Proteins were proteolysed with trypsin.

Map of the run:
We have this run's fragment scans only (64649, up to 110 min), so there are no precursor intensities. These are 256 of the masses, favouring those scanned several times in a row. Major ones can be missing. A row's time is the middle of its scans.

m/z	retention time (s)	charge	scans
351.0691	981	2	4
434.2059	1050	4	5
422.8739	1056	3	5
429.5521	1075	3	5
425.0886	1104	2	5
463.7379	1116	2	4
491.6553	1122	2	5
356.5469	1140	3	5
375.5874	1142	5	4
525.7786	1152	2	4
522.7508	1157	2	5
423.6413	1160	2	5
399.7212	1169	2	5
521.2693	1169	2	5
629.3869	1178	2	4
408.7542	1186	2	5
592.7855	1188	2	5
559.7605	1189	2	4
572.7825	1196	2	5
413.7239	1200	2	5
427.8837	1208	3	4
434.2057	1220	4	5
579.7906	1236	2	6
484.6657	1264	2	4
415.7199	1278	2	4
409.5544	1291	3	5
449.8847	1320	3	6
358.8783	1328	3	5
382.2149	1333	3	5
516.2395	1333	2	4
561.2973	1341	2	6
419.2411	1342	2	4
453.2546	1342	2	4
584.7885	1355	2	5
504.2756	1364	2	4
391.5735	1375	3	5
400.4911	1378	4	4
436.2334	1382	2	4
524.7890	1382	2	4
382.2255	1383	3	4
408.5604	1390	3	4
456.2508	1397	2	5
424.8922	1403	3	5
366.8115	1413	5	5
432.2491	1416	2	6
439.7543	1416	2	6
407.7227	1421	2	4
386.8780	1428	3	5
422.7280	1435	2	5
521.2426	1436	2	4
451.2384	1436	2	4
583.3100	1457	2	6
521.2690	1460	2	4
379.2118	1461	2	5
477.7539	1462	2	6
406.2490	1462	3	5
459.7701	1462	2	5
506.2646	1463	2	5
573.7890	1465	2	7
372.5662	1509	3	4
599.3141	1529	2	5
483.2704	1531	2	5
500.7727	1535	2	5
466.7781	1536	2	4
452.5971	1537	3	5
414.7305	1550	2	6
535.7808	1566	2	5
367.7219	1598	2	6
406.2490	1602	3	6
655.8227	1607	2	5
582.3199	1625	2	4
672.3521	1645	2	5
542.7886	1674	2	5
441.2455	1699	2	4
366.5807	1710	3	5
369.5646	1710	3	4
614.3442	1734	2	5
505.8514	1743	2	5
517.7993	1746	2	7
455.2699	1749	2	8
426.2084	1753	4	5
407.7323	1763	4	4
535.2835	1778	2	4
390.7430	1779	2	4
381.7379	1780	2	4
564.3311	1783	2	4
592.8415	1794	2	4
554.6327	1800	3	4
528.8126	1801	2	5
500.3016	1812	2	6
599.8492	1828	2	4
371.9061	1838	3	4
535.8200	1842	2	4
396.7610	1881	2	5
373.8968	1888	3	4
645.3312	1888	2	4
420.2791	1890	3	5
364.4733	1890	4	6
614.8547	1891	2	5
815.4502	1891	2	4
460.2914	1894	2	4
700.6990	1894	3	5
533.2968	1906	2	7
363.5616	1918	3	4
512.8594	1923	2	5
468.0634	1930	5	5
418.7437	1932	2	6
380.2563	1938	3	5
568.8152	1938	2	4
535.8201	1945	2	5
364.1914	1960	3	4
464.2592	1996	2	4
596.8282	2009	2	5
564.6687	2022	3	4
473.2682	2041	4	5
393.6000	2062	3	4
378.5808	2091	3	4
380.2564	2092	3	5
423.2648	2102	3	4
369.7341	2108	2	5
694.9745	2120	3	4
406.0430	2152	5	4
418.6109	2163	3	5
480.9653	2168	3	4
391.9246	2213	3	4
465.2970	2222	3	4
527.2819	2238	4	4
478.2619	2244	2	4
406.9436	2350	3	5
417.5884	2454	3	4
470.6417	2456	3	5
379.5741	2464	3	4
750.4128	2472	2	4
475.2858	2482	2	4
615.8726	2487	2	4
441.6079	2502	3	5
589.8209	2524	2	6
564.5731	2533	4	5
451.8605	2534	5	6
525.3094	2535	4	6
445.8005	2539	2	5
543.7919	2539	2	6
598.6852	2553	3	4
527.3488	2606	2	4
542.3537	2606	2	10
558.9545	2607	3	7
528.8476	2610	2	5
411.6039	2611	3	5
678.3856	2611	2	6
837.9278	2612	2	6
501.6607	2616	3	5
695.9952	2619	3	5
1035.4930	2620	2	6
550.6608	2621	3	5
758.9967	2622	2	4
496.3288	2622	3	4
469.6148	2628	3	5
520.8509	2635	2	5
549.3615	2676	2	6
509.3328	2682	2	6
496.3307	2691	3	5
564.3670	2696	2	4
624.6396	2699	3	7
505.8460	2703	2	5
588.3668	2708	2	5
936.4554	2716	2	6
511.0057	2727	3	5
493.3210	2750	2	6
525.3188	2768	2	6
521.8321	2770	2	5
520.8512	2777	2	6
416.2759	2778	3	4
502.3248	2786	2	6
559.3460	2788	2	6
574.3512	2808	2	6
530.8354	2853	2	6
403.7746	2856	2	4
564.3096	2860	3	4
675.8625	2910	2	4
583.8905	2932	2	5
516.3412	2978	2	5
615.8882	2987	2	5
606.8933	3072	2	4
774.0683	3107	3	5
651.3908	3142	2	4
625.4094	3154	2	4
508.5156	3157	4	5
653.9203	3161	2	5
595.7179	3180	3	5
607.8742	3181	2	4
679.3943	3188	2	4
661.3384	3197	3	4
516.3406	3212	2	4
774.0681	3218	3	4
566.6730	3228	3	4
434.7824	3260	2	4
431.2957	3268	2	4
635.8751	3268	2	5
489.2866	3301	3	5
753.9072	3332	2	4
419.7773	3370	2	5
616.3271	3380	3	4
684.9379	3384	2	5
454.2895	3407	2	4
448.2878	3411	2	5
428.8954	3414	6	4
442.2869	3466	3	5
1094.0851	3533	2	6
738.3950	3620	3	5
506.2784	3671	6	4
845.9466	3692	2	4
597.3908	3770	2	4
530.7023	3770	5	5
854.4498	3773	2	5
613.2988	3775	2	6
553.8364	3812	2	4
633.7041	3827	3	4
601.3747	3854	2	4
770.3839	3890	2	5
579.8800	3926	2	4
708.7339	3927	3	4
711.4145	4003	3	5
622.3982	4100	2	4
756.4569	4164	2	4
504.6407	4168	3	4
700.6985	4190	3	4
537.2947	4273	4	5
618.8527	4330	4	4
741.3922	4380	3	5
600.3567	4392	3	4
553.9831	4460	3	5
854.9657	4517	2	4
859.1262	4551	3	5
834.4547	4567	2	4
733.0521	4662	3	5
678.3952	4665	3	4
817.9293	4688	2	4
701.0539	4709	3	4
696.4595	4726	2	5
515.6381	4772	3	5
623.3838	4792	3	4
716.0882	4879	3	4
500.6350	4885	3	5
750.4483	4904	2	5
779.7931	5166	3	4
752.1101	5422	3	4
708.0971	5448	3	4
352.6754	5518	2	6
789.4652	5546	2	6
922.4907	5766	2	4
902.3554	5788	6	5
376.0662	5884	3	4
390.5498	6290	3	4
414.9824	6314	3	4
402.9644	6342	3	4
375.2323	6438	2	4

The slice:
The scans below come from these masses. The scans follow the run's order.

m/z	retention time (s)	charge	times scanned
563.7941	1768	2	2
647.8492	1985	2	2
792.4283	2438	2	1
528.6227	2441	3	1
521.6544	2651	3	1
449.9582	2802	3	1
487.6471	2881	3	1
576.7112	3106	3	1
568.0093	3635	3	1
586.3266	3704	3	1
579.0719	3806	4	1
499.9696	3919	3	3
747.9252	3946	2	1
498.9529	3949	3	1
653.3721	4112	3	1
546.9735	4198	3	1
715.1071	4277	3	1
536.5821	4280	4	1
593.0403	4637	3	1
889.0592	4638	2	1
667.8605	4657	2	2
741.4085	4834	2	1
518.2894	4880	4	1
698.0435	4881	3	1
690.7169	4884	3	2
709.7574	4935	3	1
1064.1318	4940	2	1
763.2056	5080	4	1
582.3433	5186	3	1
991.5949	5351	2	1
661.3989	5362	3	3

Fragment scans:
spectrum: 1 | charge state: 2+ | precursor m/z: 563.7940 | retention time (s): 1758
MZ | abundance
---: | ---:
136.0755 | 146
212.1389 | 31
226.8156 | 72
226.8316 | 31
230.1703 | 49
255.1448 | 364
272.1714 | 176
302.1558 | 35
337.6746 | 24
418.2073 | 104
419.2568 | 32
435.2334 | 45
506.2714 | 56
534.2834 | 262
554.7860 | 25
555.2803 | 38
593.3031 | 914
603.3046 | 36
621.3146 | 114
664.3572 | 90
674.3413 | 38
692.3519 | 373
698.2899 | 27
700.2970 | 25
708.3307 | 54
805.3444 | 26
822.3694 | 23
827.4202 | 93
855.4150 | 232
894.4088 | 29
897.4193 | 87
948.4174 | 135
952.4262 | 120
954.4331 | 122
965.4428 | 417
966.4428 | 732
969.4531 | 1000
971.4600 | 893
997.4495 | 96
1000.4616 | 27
Identified fragments: 272.1714 [y2] | 435.2334 [y3] | 506.2714 [y4] | 593.3031 [y5] | 708.3307 [y6] | 419.2568 [b1] | 534.2834 [b2] | 621.3146 [b3] | 692.3519 [b4] | 855.4150 [b5] | 255.1448 [y2-NH3] | 418.2073 [y3-NH3] | 603.3046 [b3-H2O] | 674.3413 [b4-H2O] | 664.3572 [a4] | 827.4202 [a5] | 554.7860 [prec-H2O^2+] | 555.2803 [prec-NH3^2+] | 136.0755 [imm(Y)]
Ranking:
* (+304.21)-NDSAYPR [0.90]

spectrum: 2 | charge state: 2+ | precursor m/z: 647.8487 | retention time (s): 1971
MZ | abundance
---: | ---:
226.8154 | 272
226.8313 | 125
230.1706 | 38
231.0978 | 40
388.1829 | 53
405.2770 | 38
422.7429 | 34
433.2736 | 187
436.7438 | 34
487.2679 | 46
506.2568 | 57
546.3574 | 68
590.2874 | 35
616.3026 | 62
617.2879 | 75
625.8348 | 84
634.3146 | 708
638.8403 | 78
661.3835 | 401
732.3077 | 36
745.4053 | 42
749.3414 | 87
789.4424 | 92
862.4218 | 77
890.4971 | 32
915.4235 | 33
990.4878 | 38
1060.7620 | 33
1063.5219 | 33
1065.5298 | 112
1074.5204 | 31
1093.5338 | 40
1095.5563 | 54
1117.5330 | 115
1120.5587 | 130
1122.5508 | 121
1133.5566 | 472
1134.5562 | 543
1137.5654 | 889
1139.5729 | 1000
Identified fragments: 506.2568 [y4] | 634.3146 [y5] | 749.3414 [y6] | 862.4218 [y7] | 433.2736 [b1] | 546.3574 [b2] | 661.3835 [b3] | 789.4424 [b4] | 890.4971 [b5] | 388.1829 [y3-NH3] | 616.3026 [y5-H2O] | 617.2879 [y5-NH3] | 405.2770 [a1] | 638.8403 [prec-H2O^2+]
Ranking:
* (+304.21)-QLDQTTQ(+0.98)R [0.95]

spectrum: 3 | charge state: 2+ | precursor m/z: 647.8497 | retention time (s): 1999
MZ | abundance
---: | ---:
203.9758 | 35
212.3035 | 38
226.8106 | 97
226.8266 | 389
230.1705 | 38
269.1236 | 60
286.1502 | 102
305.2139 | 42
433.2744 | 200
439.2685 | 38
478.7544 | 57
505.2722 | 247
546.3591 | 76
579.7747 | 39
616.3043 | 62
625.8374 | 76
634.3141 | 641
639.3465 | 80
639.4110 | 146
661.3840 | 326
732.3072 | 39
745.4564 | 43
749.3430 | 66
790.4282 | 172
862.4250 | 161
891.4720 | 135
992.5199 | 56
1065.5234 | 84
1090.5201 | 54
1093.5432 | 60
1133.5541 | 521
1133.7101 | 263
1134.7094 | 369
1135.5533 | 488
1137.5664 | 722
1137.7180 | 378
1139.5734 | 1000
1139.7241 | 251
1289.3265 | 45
Same precursor as scan 2 and at about the same time. A modification may sit on another residue here, which would move the fragments between the two sites. The peaks in common include that scan's b1, b2, b3, y5, y6 and y7.
Identified fragments: 505.2722 [y4] | 634.3141 [y5] | 749.3430 [y6] | 862.4250 [y7] | 433.2744 [b1] | 546.3591 [b2] | 661.3840 [b3] | 790.4282 [b4] | 891.4720 [b5] | 992.5199 [b6] | 286.1502 [y2-NH3] | 616.3043 [y5-H2O] | 305.2139 [whole tag]
Ranking:
* (+304.21)-QLDQ(+0.98)TTQR [0.99]

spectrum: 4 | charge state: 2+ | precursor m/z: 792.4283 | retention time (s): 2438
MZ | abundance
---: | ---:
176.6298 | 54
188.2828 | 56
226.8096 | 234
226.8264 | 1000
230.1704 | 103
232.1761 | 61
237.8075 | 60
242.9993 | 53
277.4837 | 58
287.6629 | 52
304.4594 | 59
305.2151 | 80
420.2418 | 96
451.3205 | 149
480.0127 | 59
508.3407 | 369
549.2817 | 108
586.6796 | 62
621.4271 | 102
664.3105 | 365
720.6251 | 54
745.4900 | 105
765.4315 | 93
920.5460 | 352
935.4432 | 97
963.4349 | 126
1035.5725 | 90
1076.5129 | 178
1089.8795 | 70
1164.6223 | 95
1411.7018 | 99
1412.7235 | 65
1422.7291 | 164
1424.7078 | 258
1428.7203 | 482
Identified fragments: 451.3205 [y1] | 508.3407 [y2] | 621.4271 [y3] | 920.5460 [y6] | 1035.5725 [y7] | 1164.6223 [y8] | 420.2418 [b1] | 549.2817 [b2] | 664.3105 [b3] | 963.4349 [b6] | 1076.5129 [b7] | 935.4432 [a6] | 305.2151 [whole tag]
Ranking:
* (+304.21)-DEN(+0.98)GNQIGK(+304.21) [0.99]

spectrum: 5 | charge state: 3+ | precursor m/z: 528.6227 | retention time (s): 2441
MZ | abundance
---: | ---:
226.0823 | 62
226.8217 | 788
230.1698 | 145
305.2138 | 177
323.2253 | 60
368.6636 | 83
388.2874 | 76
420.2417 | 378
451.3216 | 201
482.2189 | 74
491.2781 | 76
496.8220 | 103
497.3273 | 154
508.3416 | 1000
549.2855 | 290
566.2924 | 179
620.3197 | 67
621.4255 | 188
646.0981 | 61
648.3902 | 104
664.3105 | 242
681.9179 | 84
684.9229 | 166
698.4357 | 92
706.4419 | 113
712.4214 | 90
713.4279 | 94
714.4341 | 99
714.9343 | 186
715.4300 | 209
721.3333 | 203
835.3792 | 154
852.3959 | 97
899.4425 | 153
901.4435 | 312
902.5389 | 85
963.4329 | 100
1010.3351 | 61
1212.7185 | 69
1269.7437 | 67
Same neutral mass as scan 4, at another charge and at about the same time. Shared peaks include that scan's b1, b2, b3, b6, y1, y2 and y3.
Identified fragments: 451.3216 [y1] | 508.3416 [y2] | 621.4255 [y3] | 420.2417 [b1] | 549.2855 [b2] | 664.3105 [b3] | 721.3333 [b4] | 835.3792 [b5] | 963.4329 [b6] | 305.2138 [whole tag]
Ranking:
* (+304.21)-DEN(+0.98)GNQIGK(+304.21) [0.99]

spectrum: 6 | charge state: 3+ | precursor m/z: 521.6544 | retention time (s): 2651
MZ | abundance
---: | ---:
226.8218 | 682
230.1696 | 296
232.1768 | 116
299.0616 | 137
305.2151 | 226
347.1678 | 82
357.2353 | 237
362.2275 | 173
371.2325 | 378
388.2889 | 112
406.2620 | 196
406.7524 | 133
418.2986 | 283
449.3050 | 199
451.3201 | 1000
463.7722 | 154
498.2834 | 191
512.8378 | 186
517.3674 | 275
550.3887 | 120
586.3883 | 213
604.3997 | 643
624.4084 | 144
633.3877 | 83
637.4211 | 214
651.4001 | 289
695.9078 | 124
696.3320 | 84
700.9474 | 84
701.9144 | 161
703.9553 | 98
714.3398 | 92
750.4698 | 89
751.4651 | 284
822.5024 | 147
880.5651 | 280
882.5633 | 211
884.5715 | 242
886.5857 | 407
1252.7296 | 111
Identified fragments: 451.3201 [y1] | 550.3887 [y2] | 637.4211 [y3] | 751.4651 [y4] | 822.5024 [y5] | 418.2986 [b1] | 517.3674 [b2] | 604.3997 [b3] | 371.2325 [b4^2+] | 406.7524 [b5^2+] | 463.7722 [b6^2+] | 586.3883 [b3-H2O] | 362.2275 [b4-H2O^2+] | 498.2834 [b7-H2O^2+] | 305.2151 [whole tag]
Ranking:
* (+304.21)-LVSHANSVK(+304.21) [0.99]

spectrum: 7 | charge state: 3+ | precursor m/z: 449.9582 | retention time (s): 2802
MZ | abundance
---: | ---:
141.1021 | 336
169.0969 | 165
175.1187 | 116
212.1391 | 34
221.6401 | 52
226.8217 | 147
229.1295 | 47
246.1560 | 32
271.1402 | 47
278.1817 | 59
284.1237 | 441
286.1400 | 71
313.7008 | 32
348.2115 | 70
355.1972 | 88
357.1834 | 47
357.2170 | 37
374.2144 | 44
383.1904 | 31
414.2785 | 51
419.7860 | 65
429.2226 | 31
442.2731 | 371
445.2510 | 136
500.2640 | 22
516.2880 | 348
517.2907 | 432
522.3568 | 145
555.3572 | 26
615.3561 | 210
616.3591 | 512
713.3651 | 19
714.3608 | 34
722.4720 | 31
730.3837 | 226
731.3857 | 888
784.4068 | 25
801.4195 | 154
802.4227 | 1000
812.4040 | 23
Identified fragments: 522.3568 [y2] | 722.4720 [y4] | 442.2731 [b1] | 221.6401 [b1^2+] | 555.3572 [b2] | 278.1817 [b2^2+] | 313.7008 [b3^2+] | 357.2170 [b4^2+] | 348.2115 [b4-H2O^2+] | 414.2785 [a1]
Ranking:
* (+304.21)-HIASIAK(+304.21) [0.90]

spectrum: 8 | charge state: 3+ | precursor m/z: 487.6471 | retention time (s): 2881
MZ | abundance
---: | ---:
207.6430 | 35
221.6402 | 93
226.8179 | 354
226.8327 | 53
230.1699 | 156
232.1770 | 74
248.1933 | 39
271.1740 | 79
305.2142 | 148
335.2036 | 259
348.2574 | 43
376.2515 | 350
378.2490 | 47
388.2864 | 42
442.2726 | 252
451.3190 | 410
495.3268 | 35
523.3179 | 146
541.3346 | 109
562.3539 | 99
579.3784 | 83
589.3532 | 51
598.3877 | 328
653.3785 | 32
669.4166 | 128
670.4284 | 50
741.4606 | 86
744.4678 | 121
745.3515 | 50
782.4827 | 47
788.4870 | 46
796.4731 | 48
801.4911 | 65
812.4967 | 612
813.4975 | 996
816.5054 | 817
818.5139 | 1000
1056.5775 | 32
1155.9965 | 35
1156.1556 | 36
Identified fragments: no assignments
Ranking: none found

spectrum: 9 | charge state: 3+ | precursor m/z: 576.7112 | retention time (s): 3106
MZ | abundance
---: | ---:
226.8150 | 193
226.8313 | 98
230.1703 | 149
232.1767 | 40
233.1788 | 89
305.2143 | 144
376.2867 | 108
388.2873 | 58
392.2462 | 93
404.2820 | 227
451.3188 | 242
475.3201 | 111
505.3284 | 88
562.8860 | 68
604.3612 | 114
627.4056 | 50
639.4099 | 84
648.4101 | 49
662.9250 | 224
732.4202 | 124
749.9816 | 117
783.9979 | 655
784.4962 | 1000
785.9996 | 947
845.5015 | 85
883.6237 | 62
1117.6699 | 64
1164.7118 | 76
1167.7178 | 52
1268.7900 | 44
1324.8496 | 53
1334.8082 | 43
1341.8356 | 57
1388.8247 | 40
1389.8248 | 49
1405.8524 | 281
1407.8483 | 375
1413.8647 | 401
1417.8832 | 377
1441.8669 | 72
Identified fragments: 451.3188 [y1] | 883.6237 [y2] | 562.8860 [y4^2+] | 627.4056 [y5^2+] | 1324.8496 [y6] | 662.9250 [y6^2+] | 404.2820 [b1] | 475.3201 [b2] | 604.3612 [b3] | 732.4202 [b4] | 845.5015 [b5] | 639.4099 [b6^2+] | 376.2867 [a1] | 305.2143 [whole tag]
Ranking:
* (+304.21)-VAEQLK(+304.21)K(+304.21) [0.99]

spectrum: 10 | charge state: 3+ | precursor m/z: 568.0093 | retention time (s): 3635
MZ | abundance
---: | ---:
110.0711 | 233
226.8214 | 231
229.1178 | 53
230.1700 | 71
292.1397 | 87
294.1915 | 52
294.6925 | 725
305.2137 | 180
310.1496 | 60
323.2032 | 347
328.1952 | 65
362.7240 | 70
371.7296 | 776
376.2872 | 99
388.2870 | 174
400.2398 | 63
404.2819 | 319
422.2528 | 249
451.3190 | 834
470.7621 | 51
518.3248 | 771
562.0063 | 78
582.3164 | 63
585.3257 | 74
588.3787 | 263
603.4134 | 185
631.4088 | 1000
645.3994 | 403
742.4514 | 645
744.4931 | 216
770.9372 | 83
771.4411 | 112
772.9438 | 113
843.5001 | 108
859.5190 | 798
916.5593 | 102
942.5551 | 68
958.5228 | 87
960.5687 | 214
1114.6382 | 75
Identified fragments: 451.3190 [y1] | 588.3787 [y2] | 294.6925 [y2^2+] | 645.3994 [y3] | 323.2032 [y3^2+] | 742.4514 [y4] | 371.7296 [y4^2+] | 843.5001 [y5] | 422.2528 [y5^2+] | 958.5228 [y6] | 404.2819 [b1] | 518.3248 [b2] | 631.4088 [b3] | 744.4931 [b4] | 859.5190 [b5] | 960.5687 [b6] | 1114.6382 [b8] | 470.7621 [y6-H2O^2+] | 942.5551 [b6-H2O] | 376.2872 [a1] | 603.4134 [a3] | 562.0063 [prec-H2O^3+] | 229.1178 [LD internal] | 292.1397 [PGH internal] | 110.0711 [imm(H)] | 305.2137 [whole tag]
Ranking:
* (+304.21)-VNLLDTPGHK(+304.21) [0.99]

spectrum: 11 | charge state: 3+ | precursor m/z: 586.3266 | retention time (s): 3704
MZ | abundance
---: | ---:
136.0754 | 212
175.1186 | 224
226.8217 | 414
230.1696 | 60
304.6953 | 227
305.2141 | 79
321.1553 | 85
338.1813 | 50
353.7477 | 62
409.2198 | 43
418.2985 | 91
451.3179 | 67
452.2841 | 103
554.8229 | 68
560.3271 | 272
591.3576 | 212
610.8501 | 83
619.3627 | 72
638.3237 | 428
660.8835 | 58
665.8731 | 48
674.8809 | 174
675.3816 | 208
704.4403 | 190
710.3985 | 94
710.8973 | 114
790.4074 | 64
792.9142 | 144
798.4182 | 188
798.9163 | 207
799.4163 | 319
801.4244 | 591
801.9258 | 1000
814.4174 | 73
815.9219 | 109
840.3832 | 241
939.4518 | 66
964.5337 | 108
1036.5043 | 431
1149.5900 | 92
Identified fragments: 175.1186 [y1] | 338.1813 [y2] | 409.2198 [y3] | 638.3237 [y5] | 840.3832 [y7] | 939.4518 [y8] | 1036.5043 [y9] | 1149.5900 [y10] | 452.2841 [b1] | 304.6953 [b2^2+] | 560.3271 [b7^2+] | 610.8501 [b8^2+] | 674.8809 [b9^2+] | 710.3985 [b10^2+] | 321.1553 [y2-NH3] | 591.3576 [b2-NH3] | 704.4403 [b3-NH3] | 665.8731 [b9-H2O^2+] | 136.0754 [imm(Y)] | 305.2141 [whole tag] | 675.3816 [b9^2+ iso1] | 710.8973 [b10^2+ iso1]
Ranking:
* (+304.21)-FRIPVSDTQAYR [0.99]

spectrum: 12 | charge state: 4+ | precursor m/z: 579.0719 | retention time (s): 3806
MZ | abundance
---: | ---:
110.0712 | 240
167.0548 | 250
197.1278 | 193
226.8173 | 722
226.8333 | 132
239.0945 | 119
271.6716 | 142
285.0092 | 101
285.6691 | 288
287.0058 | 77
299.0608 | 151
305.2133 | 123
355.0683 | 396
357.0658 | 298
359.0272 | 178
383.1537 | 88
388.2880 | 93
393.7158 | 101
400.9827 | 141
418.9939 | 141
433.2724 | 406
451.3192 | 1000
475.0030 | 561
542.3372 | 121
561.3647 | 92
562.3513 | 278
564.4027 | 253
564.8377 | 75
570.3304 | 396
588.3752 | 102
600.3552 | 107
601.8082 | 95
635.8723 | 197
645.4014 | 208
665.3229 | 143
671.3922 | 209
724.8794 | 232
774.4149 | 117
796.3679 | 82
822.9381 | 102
Identified fragments: 451.3192 [y1] | 588.3752 [y2] | 645.4014 [y3] | 601.8082 [y8^2+] | 724.8794 [y10^2+] | 774.4149 [y11^2+] | 822.9381 [y12^2+] | 433.2724 [b1] | 570.3304 [b2] | 285.6691 [b2^2+] | 542.3372 [a2] | 110.0712 [imm(H)] | 305.2133 [whole tag]
Ranking:
* (+304.21)-QHVPVFVTD(-18.01)EMVGHK(+304.21) [0.35]
* (+304.21)-QHVPVFVT(-18.01)DEMVGHK(+304.21) [0.35]
* (+304.21)-QHVPVFVTDE(-18.01)MVGHK(+304.21) [0.15]
Too few site-determining ions to place the modification firmly.

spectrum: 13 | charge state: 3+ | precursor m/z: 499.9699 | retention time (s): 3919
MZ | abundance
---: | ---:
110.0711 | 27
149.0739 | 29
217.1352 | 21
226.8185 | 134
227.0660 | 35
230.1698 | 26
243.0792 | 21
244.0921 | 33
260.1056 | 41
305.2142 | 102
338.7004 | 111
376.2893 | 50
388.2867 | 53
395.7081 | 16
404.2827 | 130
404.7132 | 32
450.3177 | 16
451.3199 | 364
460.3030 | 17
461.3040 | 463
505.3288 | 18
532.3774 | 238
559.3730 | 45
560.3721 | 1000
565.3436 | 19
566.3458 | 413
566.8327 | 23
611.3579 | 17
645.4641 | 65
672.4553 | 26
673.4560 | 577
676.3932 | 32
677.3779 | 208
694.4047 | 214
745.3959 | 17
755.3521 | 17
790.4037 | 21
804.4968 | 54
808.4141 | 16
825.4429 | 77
Identified fragments: 451.3199 [y1] | 566.3458 [y2] | 694.4047 [y3] | 825.4429 [y4] | 404.2827 [b1] | 461.3040 [b2] | 560.3721 [b3] | 673.4560 [b4] | 804.4968 [b5] | 676.3932 [y3-H2O] | 677.3779 [y3-NH3] | 338.7004 [y3-H2O^2+] | 808.4141 [y4-NH3] | 404.7132 [y4-NH3^2+] | 376.2893 [a1] | 532.3774 [a3] | 645.4641 [a4] | 244.0921 [QD internal] | 260.1056 [MQ internal] | 305.2142 [whole tag]
Ranking:
* (+304.21)-VGVIMQDK(+304.21) [0.99]

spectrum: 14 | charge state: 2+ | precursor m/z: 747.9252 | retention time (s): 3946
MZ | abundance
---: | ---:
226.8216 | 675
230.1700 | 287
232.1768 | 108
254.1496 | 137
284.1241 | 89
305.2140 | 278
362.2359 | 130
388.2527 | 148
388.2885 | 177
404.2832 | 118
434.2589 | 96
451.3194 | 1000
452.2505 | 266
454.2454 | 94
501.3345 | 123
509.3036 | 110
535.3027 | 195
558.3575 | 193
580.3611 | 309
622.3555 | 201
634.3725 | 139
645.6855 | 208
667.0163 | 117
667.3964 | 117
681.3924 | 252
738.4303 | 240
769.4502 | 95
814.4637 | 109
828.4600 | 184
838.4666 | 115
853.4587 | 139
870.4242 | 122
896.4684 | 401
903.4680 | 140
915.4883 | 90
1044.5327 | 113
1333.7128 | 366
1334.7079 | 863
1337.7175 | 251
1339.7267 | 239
Identified fragments: 451.3194 [y1] | 580.3611 [y2] | 667.3964 [y3] | 814.4637 [y4] | 362.2359 [b1] | 509.3036 [b2] | 681.3924 [b4] | 828.4600 [b5] | 915.4883 [b6] | 1044.5327 [b7] | 305.2140 [whole tag]
Ranking:
* (+304.21)-GFTAFSEK(+304.21) [0.99]

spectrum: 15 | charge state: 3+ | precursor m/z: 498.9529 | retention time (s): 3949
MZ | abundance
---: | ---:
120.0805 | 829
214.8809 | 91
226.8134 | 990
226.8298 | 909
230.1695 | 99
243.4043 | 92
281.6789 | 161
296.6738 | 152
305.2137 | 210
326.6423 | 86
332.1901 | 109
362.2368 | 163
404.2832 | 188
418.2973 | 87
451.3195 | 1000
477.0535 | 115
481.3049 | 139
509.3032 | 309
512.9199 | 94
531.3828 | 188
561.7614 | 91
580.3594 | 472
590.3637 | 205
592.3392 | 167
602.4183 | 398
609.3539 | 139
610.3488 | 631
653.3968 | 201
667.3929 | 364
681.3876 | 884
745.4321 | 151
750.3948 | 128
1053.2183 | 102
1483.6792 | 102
Same neutral mass as scan 14, in a different charge state and at about the same time. Recurring here: that scan's b1, b2, b4, y1, y2 and y3.
Identified fragments: 451.3195 [y1] | 580.3594 [y2] | 667.3929 [y3] | 362.2368 [b1] | 509.3032 [b2] | 610.3488 [b3] | 681.3876 [b4] | 281.6789 [y2-H2O^2+] | 592.3392 [b3-H2O] | 481.3049 [a2] | 653.3968 [a4] | 120.0805 [imm(F)] | 305.2137 [whole tag]
Ranking:
* (+304.21)-GFTAFSEK(+304.21) [0.99]

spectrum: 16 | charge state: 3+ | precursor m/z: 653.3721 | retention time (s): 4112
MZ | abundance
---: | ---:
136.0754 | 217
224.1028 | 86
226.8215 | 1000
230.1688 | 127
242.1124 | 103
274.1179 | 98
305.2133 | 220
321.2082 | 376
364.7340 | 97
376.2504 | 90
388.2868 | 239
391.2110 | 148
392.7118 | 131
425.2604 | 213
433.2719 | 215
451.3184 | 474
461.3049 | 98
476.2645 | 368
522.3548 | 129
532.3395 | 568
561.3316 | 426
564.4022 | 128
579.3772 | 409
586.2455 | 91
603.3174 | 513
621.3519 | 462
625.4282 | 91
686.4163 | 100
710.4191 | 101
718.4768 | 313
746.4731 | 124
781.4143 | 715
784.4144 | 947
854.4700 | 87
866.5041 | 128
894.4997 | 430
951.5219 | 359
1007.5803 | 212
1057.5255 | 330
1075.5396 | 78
Identified fragments: 451.3184 [y1] | 522.3548 [y2] | 579.3772 [y3] | 710.4191 [y4] | 854.4700 [y6] | 951.5219 [y7] | 476.2645 [y7^2+] | 376.2504 [b1] | 433.2719 [b2] | 561.3316 [b3] | 781.4143 [b5] | 894.4997 [b6] | 1007.5803 [b7] | 866.5041 [a6] | 224.1028 [PGS-H2O internal] | 242.1124 [PGS internal] | 136.0754 [imm(Y)] | 305.2133 [whole tag]
Ranking:
* (+304.21)-AGQYGIIPGSMGAK(+304.21) [0.99]

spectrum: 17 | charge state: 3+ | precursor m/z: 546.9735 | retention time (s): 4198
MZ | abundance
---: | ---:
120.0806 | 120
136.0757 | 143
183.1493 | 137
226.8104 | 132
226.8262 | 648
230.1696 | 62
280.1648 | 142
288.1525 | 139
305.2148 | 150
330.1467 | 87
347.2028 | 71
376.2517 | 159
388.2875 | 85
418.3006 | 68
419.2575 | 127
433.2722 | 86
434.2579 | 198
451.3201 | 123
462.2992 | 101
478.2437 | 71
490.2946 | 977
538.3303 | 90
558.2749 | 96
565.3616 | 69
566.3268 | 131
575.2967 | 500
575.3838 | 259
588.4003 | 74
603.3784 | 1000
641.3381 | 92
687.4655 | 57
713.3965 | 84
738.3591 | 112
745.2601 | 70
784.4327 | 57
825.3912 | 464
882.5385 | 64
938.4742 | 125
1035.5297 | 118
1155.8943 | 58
Identified fragments: 347.2028 [y3] | 478.2437 [y4] | 575.2967 [y5] | 288.1525 [y5^2+] | 738.3591 [y6] | 825.3912 [y7] | 938.4742 [y8] | 1035.5297 [y9] | 376.2517 [b1] | 490.2946 [b2] | 603.3784 [b3] | 558.2749 [y5-NH3] | 882.5385 [b6-H2O] | 462.2992 [a2] | 575.3838 [a3] | 330.1467 [PMT internal] | 136.0757 [imm(Y)] | 305.2148 [whole tag]
Ranking:
* (+304.21)-ANLPLSYPMTAR with an M+1 precursor [0.99]

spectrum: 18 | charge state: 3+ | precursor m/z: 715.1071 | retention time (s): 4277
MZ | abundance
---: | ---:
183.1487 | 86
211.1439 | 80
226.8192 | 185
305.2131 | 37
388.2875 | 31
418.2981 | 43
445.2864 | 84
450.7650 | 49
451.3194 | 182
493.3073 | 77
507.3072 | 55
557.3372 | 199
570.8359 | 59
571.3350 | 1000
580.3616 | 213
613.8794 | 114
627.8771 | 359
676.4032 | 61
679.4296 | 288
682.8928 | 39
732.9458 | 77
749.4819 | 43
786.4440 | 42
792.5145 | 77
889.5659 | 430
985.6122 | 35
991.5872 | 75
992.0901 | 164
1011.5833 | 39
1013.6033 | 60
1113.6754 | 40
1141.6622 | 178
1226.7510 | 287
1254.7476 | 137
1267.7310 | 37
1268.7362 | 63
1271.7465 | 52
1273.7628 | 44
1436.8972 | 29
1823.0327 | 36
Identified fragments: 451.3194 [y1] | 580.3616 [y2] | 679.4296 [y3] | 792.5145 [y4] | 889.5659 [y5] | 445.2864 [y5^2+] | 450.7650 [b6^2+] | 1013.6033 [b7] | 507.3072 [b7^2+] | 1141.6622 [b8] | 571.3350 [b8^2+] | 1254.7476 [b9] | 627.8771 [b9^2+] | 676.4032 [b10^2+] | 732.9458 [b11^2+] | 1113.6754 [y7-NH3] | 786.4440 [b5-NH3] | 985.6122 [a7] | 1226.7510 [a9] | 183.1487 [PI-CO internal] | 211.1439 [PI internal] | 305.2131 [whole tag]
Ranking:
* (+304.21)-SRPSAPIQIPIVEK(+304.21) [0.99]

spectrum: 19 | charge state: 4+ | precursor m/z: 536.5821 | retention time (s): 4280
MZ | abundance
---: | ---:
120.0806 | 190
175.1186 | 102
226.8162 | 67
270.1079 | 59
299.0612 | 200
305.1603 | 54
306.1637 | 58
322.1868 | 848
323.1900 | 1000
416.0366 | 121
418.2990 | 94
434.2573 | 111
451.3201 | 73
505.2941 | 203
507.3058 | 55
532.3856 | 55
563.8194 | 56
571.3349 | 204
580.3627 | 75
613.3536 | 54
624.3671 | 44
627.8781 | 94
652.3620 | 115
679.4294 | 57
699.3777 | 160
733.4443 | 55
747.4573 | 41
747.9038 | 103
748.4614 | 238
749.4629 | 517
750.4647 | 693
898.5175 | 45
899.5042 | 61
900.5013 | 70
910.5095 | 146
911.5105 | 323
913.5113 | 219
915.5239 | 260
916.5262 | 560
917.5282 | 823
The same neutral mass as scan 18, at another charge and at about the same time. Shared peaks include that scan's b7^2+, b8^2+, b9^2+, y1, y2 and y3.
Identified fragments: 451.3201 [y1] | 580.3627 [y2] | 679.4294 [y3] | 507.3058 [b7^2+] | 571.3349 [b8^2+] | 627.8781 [b9^2+]
Ranking:
* (+304.21)-SRPSAPIQIPIVEK(+304.21) [0.90]

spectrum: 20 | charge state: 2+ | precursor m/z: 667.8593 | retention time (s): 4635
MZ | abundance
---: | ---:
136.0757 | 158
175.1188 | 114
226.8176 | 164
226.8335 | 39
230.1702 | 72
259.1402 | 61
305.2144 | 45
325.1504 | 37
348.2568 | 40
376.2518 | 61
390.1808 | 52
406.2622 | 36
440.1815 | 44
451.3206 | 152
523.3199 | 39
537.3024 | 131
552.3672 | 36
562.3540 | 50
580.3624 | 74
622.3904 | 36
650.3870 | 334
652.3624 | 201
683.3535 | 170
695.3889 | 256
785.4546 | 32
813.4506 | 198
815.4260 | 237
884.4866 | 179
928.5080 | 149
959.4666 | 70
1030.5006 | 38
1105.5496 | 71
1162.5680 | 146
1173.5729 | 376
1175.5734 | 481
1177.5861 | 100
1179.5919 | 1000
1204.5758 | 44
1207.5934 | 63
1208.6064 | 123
Identified fragments: 175.1188 [y1] | 683.3535 [y5] | 959.4666 [y7] | 376.2518 [b1] | 523.3199 [b2] | 652.3624 [b3] | 815.4260 [b4] | 928.5080 [b5] | 259.1402 [y2-NH3] | 390.1808 [y3-NH3] | 348.2568 [a1] | 440.1815 [FEY internal] | 136.0757 [imm(Y)] | 305.2144 [whole tag]
Ranking:
* (+304.21)-AFEYLMTR [0.99]

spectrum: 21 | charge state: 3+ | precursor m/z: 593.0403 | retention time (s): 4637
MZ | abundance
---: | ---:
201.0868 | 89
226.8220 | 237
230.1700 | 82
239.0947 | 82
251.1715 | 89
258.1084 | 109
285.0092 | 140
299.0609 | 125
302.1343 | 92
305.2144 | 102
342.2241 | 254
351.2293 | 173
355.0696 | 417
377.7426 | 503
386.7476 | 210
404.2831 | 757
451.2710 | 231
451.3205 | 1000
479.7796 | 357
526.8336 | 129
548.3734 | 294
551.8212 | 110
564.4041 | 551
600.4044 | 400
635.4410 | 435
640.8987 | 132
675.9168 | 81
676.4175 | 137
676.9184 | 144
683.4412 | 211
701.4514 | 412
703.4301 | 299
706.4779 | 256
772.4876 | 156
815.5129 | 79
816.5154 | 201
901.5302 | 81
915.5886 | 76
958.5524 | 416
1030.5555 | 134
Identified fragments: 451.3205 [y1] | 564.4041 [y2] | 635.4410 [y3] | 706.4779 [y4] | 404.2831 [b1] | 600.4044 [b3] | 701.4514 [b4] | 772.4876 [b5] | 901.5302 [b6] | 958.5524 [b7] | 683.4412 [b4-H2O] | 201.0868 [AE internal] | 258.1084 [AEG internal] | 302.1343 [TAE internal] | 305.2144 [whole tag]
Ranking:
* (+304.21)-VPVTAEGLAAIK(+304.21) [0.99]

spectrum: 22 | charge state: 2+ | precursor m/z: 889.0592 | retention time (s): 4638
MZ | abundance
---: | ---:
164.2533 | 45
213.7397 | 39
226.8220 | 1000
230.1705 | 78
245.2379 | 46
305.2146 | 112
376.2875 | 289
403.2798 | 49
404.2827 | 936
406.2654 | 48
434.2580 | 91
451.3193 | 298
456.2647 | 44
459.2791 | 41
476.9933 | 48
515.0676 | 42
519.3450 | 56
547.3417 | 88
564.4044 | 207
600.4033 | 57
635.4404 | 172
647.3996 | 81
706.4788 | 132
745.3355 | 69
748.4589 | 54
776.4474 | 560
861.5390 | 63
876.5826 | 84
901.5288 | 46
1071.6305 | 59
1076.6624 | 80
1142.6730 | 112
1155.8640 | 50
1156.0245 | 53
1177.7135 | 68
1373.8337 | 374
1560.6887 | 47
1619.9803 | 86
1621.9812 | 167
Same neutral mass as scan 21, in a different charge state and at about the same time. The peaks in common include scan 21's b1, b3, b6, y1, y2, y3 and y4.
Identified fragments: 451.3193 [y1] | 564.4044 [y2] | 635.4404 [y3] | 706.4788 [y4] | 876.5826 [y6] | 1076.6624 [y8] | 1177.7135 [y9] | 1373.8337 [y11] | 404.2827 [b1] | 600.4033 [b3] | 901.5288 [b6] | 1071.6305 [b8] | 1142.6730 [b9] | 376.2875 [a1] | 305.2146 [whole tag]
Ranking:
* (+304.21)-VPVTAEGLAAIK(+304.21) [0.99]

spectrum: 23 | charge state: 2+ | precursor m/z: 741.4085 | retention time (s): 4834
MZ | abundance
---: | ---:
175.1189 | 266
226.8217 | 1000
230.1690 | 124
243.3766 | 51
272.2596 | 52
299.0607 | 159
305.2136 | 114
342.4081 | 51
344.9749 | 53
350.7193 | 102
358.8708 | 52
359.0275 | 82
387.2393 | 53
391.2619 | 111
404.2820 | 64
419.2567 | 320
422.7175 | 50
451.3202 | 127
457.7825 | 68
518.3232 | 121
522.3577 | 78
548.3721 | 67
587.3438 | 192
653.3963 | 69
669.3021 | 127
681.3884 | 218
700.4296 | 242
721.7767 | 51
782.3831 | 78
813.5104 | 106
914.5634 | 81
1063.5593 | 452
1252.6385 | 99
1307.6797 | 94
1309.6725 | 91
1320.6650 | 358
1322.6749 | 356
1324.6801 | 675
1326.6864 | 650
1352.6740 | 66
Identified fragments: 175.1189 [y1] | 669.3021 [y5] | 782.3831 [y6] | 1063.5593 [y9] | 419.2567 [b1] | 587.3438 [b3] | 700.4296 [b4] | 813.5104 [b5] | 914.5634 [b6] | 391.2619 [a1] | 305.2136 [whole tag]
Ranking:
* (+304.21)-NPALITMFDR [0.99]

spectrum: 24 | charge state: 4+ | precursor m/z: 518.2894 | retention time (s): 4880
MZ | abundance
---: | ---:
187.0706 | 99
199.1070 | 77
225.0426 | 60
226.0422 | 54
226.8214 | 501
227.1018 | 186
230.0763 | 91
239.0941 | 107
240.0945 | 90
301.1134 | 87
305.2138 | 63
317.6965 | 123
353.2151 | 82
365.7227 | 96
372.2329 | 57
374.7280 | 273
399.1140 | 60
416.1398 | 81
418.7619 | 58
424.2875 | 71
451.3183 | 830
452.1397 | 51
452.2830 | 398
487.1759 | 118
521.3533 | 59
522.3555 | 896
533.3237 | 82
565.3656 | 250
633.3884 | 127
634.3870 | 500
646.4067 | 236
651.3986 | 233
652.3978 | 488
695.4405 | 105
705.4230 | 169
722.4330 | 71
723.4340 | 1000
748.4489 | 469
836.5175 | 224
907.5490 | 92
Identified fragments: 451.3183 [y1] | 522.3555 [y2] | 651.3986 [y3] | 748.4489 [y4] | 374.7280 [y4^2+] | 452.2830 [b1] | 565.3656 [b2] | 652.3978 [b3] | 723.4340 [b4] | 836.5175 [b5] | 907.5490 [b6] | 633.3884 [y3-H2O] | 365.7227 [y4-H2O^2+] | 634.3870 [b3-H2O] | 705.4230 [b4-H2O] | 424.2875 [a1] | 695.4405 [a4] | 187.0706 [GE internal] | 199.1070 [PE-CO internal] | 227.1018 [PE internal] | 230.0763 [ND internal] | 301.1134 [GEN internal] | 416.1398 [GEND internal] | 305.2138 [whole tag]
Ranking:
* (+304.21)-FLSALAGENDPEAK(+304.21) [0.99]

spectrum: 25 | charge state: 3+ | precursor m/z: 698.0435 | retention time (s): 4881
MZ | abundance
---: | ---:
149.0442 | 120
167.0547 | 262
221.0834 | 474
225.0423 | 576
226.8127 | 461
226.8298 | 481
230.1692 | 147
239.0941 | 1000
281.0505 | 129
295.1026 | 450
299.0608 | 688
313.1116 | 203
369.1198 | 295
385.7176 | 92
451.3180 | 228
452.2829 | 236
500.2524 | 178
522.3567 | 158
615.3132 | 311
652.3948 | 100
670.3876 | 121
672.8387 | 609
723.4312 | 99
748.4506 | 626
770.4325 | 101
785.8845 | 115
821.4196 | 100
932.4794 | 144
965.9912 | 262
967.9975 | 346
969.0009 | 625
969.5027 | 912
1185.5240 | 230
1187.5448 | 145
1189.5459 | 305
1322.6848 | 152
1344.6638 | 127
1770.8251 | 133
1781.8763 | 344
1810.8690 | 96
Identified fragments: 451.3180 [y1] | 522.3567 [y2] | 748.4506 [y4] | 500.2524 [y6^2+] | 452.2829 [b1] | 652.3948 [b3] | 723.4312 [b4] | 1344.6638 [b10]
Ranking:
* (+304.21)-FLSALAGENDPEAK(+304.21) + a sodium ion in place of a proton (+21.982 Da) (site open) [0.40]

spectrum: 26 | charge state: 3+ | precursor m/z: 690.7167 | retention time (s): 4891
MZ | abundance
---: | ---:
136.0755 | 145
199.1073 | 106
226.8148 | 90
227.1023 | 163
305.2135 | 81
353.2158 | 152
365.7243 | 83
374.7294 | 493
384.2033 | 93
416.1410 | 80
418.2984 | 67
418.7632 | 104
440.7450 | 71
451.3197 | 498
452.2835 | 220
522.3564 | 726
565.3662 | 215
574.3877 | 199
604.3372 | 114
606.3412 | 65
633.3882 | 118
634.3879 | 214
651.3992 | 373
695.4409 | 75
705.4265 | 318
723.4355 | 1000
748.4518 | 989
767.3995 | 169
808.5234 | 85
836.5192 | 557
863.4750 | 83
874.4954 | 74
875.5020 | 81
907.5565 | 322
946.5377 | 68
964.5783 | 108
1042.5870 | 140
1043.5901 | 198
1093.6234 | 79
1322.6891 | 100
The same neutral mass as scan 24, in a different charge state and at about the same time. Shared peaks include scan 24's b4, b5, b6, y1, y2, y3, y4 and y4^2+.
Identified fragments: 451.3197 [y1] | 522.3564 [y2] | 651.3992 [y3] | 748.4518 [y4] | 374.7294 [y4^2+] | 863.4750 [y5] | 452.2835 [b1] | 565.3662 [b2] | 723.4355 [b4] | 836.5192 [b5] | 907.5565 [b6] | 964.5783 [b7] | 1093.6234 [b8] | 1322.6891 [b10] | 633.3882 [y3-H2O] | 365.7243 [y4-H2O^2+] | 634.3879 [b3-H2O] | 705.4265 [b4-H2O] | 695.4409 [a4] | 808.5234 [a5] | 199.1073 [PE-CO internal] | 227.1023 [PE internal] | 416.1410 [GEND internal] | 305.2135 [whole tag]
Ranking:
* (+304.21)-FLSALAGENDPEAK(+304.21) [0.99]

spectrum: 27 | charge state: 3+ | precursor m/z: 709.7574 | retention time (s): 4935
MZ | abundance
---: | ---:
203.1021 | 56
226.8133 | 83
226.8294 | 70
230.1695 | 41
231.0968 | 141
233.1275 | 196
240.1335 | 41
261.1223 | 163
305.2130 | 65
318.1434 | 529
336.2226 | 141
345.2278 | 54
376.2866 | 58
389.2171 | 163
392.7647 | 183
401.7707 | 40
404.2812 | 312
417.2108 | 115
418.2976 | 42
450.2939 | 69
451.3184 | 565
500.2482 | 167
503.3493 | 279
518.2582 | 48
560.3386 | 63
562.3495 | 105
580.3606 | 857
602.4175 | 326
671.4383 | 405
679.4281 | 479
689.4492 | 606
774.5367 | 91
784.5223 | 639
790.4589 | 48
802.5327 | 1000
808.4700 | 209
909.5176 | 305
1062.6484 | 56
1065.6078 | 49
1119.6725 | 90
Identified fragments: 451.3184 [y1] | 580.3606 [y2] | 679.4281 [y3] | 808.4700 [y4] | 909.5176 [y5] | 1065.6078 [y7] | 404.2812 [b1] | 503.3493 [b2] | 602.4175 [b3] | 689.4492 [b4] | 802.5327 [b5] | 1062.6484 [b7] | 1119.6725 [b8] | 562.3495 [y2-H2O] | 790.4589 [y4-H2O] | 671.4383 [b4-H2O] | 784.5223 [b5-H2O] | 376.2866 [a1] | 774.5367 [a5] | 203.1021 [TE-CO internal] | 231.0968 [TE internal] | 233.1275 [PY-CO internal] | 261.1223 [PY internal] | 318.1434 [PYG internal] | 417.2108 [PYGV internal] | 518.2582 [PYGVT internal] | 305.2130 [whole tag]
Ranking:
* (+304.21)-VVVSLPYGVTEVEK(+304.21) [0.99]

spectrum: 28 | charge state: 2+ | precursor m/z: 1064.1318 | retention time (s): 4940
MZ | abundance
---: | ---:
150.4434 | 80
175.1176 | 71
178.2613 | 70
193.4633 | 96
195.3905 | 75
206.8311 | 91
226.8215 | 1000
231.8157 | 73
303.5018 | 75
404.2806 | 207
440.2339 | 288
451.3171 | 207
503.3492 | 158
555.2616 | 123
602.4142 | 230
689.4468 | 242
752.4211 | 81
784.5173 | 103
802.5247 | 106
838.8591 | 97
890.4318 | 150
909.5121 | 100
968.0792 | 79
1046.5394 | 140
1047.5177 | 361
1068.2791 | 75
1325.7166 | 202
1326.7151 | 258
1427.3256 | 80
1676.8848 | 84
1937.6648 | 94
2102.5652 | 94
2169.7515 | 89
Same neutral mass as scan 27, in a different charge state and at about the same time. Recurring here: scan 27's b1, b2, b3, b4, b5, y1 and y5.
Identified fragments: 451.3171 [y1] | 909.5121 [y5] | 1325.7166 [y9] | 404.2806 [b1] | 503.3492 [b2] | 602.4142 [b3] | 689.4468 [b4] | 802.5247 [b5] | 784.5173 [b5-H2O] | 1326.7151 [y9 iso1]
Ranking:
* (+304.21)-VVVSLPYGVTEVEK(+304.21) [0.99]

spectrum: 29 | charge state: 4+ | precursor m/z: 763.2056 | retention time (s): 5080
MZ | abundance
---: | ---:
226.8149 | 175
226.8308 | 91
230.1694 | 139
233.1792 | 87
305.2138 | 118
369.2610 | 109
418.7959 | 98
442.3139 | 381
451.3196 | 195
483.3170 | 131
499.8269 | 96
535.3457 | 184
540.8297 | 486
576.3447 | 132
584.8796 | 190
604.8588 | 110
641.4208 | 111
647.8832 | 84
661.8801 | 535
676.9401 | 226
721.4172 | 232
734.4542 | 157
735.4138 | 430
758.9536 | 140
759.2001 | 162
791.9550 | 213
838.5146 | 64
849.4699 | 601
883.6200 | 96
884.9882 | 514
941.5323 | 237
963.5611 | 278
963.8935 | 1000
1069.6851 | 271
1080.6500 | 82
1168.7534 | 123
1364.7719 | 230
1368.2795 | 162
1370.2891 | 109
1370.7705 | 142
Identified fragments: 451.3196 [y1] | 883.6200 [y2] | 442.3139 [y2^2+] | 499.8269 [y3^2+] | 1069.6851 [y4] | 535.3457 [y4^2+] | 1168.7534 [y5] | 584.8796 [y5^2+] | 641.4208 [y6^2+] | 676.9401 [y7^2+] | 734.4542 [y8^2+] | 369.2610 [b1^2+] | 418.7959 [b2^2+] | 483.3170 [b3^2+] | 1080.6500 [b4] | 540.8297 [b4^2+] | 576.3447 [b5^2+] | 604.8588 [b6^2+] | 661.8801 [b7^2+] | 735.4138 [b8^2+] | 791.9550 [b9^2+] | 849.4699 [b10^2+] | 884.9882 [b11^2+] | 941.5323 [b12^2+] | 758.9536 [prec-NH3^4+] | 305.2138 [whole tag] | 759.2001 [prec-NH3^4+ iso1]
Ranking:
* (+304.21)-K(+304.21)VEDAGNFLDALVADK(+304.21)K(+304.21) [0.99]

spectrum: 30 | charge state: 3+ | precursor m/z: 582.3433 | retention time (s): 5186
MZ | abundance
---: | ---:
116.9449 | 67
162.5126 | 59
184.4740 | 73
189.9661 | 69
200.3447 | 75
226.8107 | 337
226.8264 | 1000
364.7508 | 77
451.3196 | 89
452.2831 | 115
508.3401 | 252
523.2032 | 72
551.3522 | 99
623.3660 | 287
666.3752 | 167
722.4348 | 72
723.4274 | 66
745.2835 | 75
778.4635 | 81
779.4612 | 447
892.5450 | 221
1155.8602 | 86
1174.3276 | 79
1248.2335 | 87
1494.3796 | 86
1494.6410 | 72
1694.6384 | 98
Identified fragments: 451.3196 [y1] | 508.3401 [y2] | 623.3660 [y3] | 722.4348 [y4] | 452.2831 [b1] | 551.3522 [b2] | 666.3752 [b3] | 779.4612 [b4] | 892.5450 [b5]
Ranking:
* (+304.21)-FVN(+0.98)ILMVDGK(+304.21) [0.99]

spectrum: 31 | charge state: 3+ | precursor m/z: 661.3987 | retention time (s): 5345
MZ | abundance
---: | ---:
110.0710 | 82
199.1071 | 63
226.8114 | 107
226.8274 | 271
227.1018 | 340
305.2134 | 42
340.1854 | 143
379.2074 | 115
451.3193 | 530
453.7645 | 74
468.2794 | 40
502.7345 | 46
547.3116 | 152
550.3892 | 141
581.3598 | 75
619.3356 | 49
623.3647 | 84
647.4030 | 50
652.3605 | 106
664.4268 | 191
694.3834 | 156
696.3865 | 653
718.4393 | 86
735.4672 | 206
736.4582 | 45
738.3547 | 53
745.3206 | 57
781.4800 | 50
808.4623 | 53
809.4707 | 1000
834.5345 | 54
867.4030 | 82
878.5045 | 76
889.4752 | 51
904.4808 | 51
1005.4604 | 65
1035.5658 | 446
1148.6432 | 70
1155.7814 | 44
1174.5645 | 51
Identified fragments: 451.3193 [y1] | 550.3892 [y2] | 664.4268 [y3] | 735.4672 [y4] | 834.5345 [y5] | 468.2794 [b1] | 581.3598 [b2] | 696.3865 [b3] | 809.4707 [b4] | 1035.5658 [b6] | 1148.6432 [b7] | 647.4030 [y3-NH3] | 718.4393 [y4-NH3] | 781.4800 [a4] | 199.1071 [PE-CO internal] | 227.1018 [PE internal] | 340.1854 [IPE internal] | 305.2134 [whole tag]
Ranking:
* (+304.21)-YIDIPELVANVK(+304.21) [0.99]

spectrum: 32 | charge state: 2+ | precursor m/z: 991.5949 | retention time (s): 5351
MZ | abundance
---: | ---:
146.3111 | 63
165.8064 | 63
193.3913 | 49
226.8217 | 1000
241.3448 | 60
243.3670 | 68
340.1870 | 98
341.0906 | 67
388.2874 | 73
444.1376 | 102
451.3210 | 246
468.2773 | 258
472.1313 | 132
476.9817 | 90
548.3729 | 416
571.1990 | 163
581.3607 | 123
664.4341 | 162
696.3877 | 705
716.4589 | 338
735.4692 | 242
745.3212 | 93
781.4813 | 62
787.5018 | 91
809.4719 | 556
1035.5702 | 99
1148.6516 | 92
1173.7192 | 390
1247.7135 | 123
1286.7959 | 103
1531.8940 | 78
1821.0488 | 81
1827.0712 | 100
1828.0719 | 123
The same neutral mass as scan 31, at another charge and at about the same time. Recurring here: scan 31's b2, b3, b4, b6, b7, y1, y3 and y4.
Identified fragments: 451.3210 [y1] | 664.4341 [y3] | 735.4692 [y4] | 1173.7192 [y8] | 1286.7959 [y9] | 468.2773 [b1] | 581.3607 [b2] | 696.3877 [b3] | 809.4719 [b4] | 1035.5702 [b6] | 1148.6516 [b7] | 1247.7135 [b8] | 781.4813 [a4] | 340.1870 [IPE internal]
Ranking:
* (+304.21)-YIDIPELVANVK(+304.21) [0.99]

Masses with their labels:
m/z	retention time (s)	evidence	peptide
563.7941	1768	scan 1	(+304.21)-NDSAYPR
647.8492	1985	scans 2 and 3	(+304.21)-QLDQ(+0.98)TTQR
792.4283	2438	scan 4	(+304.21)-DEN(+0.98)GNQIGK(+304.21)
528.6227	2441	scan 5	(+304.21)-DEN(+0.98)GNQIGK(+304.21)
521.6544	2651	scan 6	(+304.21)-LVSHANSVK(+304.21)
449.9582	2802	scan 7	(+304.21)-HIASIAK(+304.21)
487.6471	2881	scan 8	unassigned
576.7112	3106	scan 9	(+304.21)-VAEQLK(+304.21)K(+304.21)
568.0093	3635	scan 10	(+304.21)-VNLLDTPGHK(+304.21)
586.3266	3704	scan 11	(+304.21)-FRIPVSDTQAYR
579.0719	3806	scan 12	(+304.21)-QHVPVFVTD(-18.01)EMVGHK(+304.21) (site uncertain)
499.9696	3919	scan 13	(+304.21)-VGVIMQDK(+304.21)
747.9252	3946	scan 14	(+304.21)-GFTAFSEK(+304.21)
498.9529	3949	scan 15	(+304.21)-GFTAFSEK(+304.21)
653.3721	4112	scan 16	(+304.21)-AGQYGIIPGSMGAK(+304.21)
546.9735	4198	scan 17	(+304.21)-ANLPLSYPMTAR with an M+1 precursor
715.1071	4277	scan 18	(+304.21)-SRPSAPIQIPIVEK(+304.21)
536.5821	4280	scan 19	(+304.21)-SRPSAPIQIPIVEK(+304.21)
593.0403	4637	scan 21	(+304.21)-VPVTAEGLAAIK(+304.21)
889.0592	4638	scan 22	(+304.21)-VPVTAEGLAAIK(+304.21)
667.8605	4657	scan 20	(+304.21)-AFEYLMTR
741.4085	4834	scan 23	(+304.21)-NPALITMFDR
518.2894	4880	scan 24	(+304.21)-FLSALAGENDPEAK(+304.21)
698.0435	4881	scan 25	(+304.21)-FLSALAGENDPEAK(+304.21) with a sodium ion in place of a proton (+21.982 Da) (unlocalised) (only a guess)
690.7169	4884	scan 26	(+304.21)-FLSALAGENDPEAK(+304.21)
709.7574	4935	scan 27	(+304.21)-VVVSLPYGVTEVEK(+304.21)
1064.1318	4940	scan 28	(+304.21)-VVVSLPYGVTEVEK(+304.21)
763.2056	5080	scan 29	(+304.21)-K(+304.21)VEDAGNFLDALVADK(+304.21)K(+304.21)
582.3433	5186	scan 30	(+304.21)-FVN(+0.98)ILMVDGK(+304.21)
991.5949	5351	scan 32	(+304.21)-YIDIPELVANVK(+304.21)
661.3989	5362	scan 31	(+304.21)-YIDIPELVANVK(+304.21)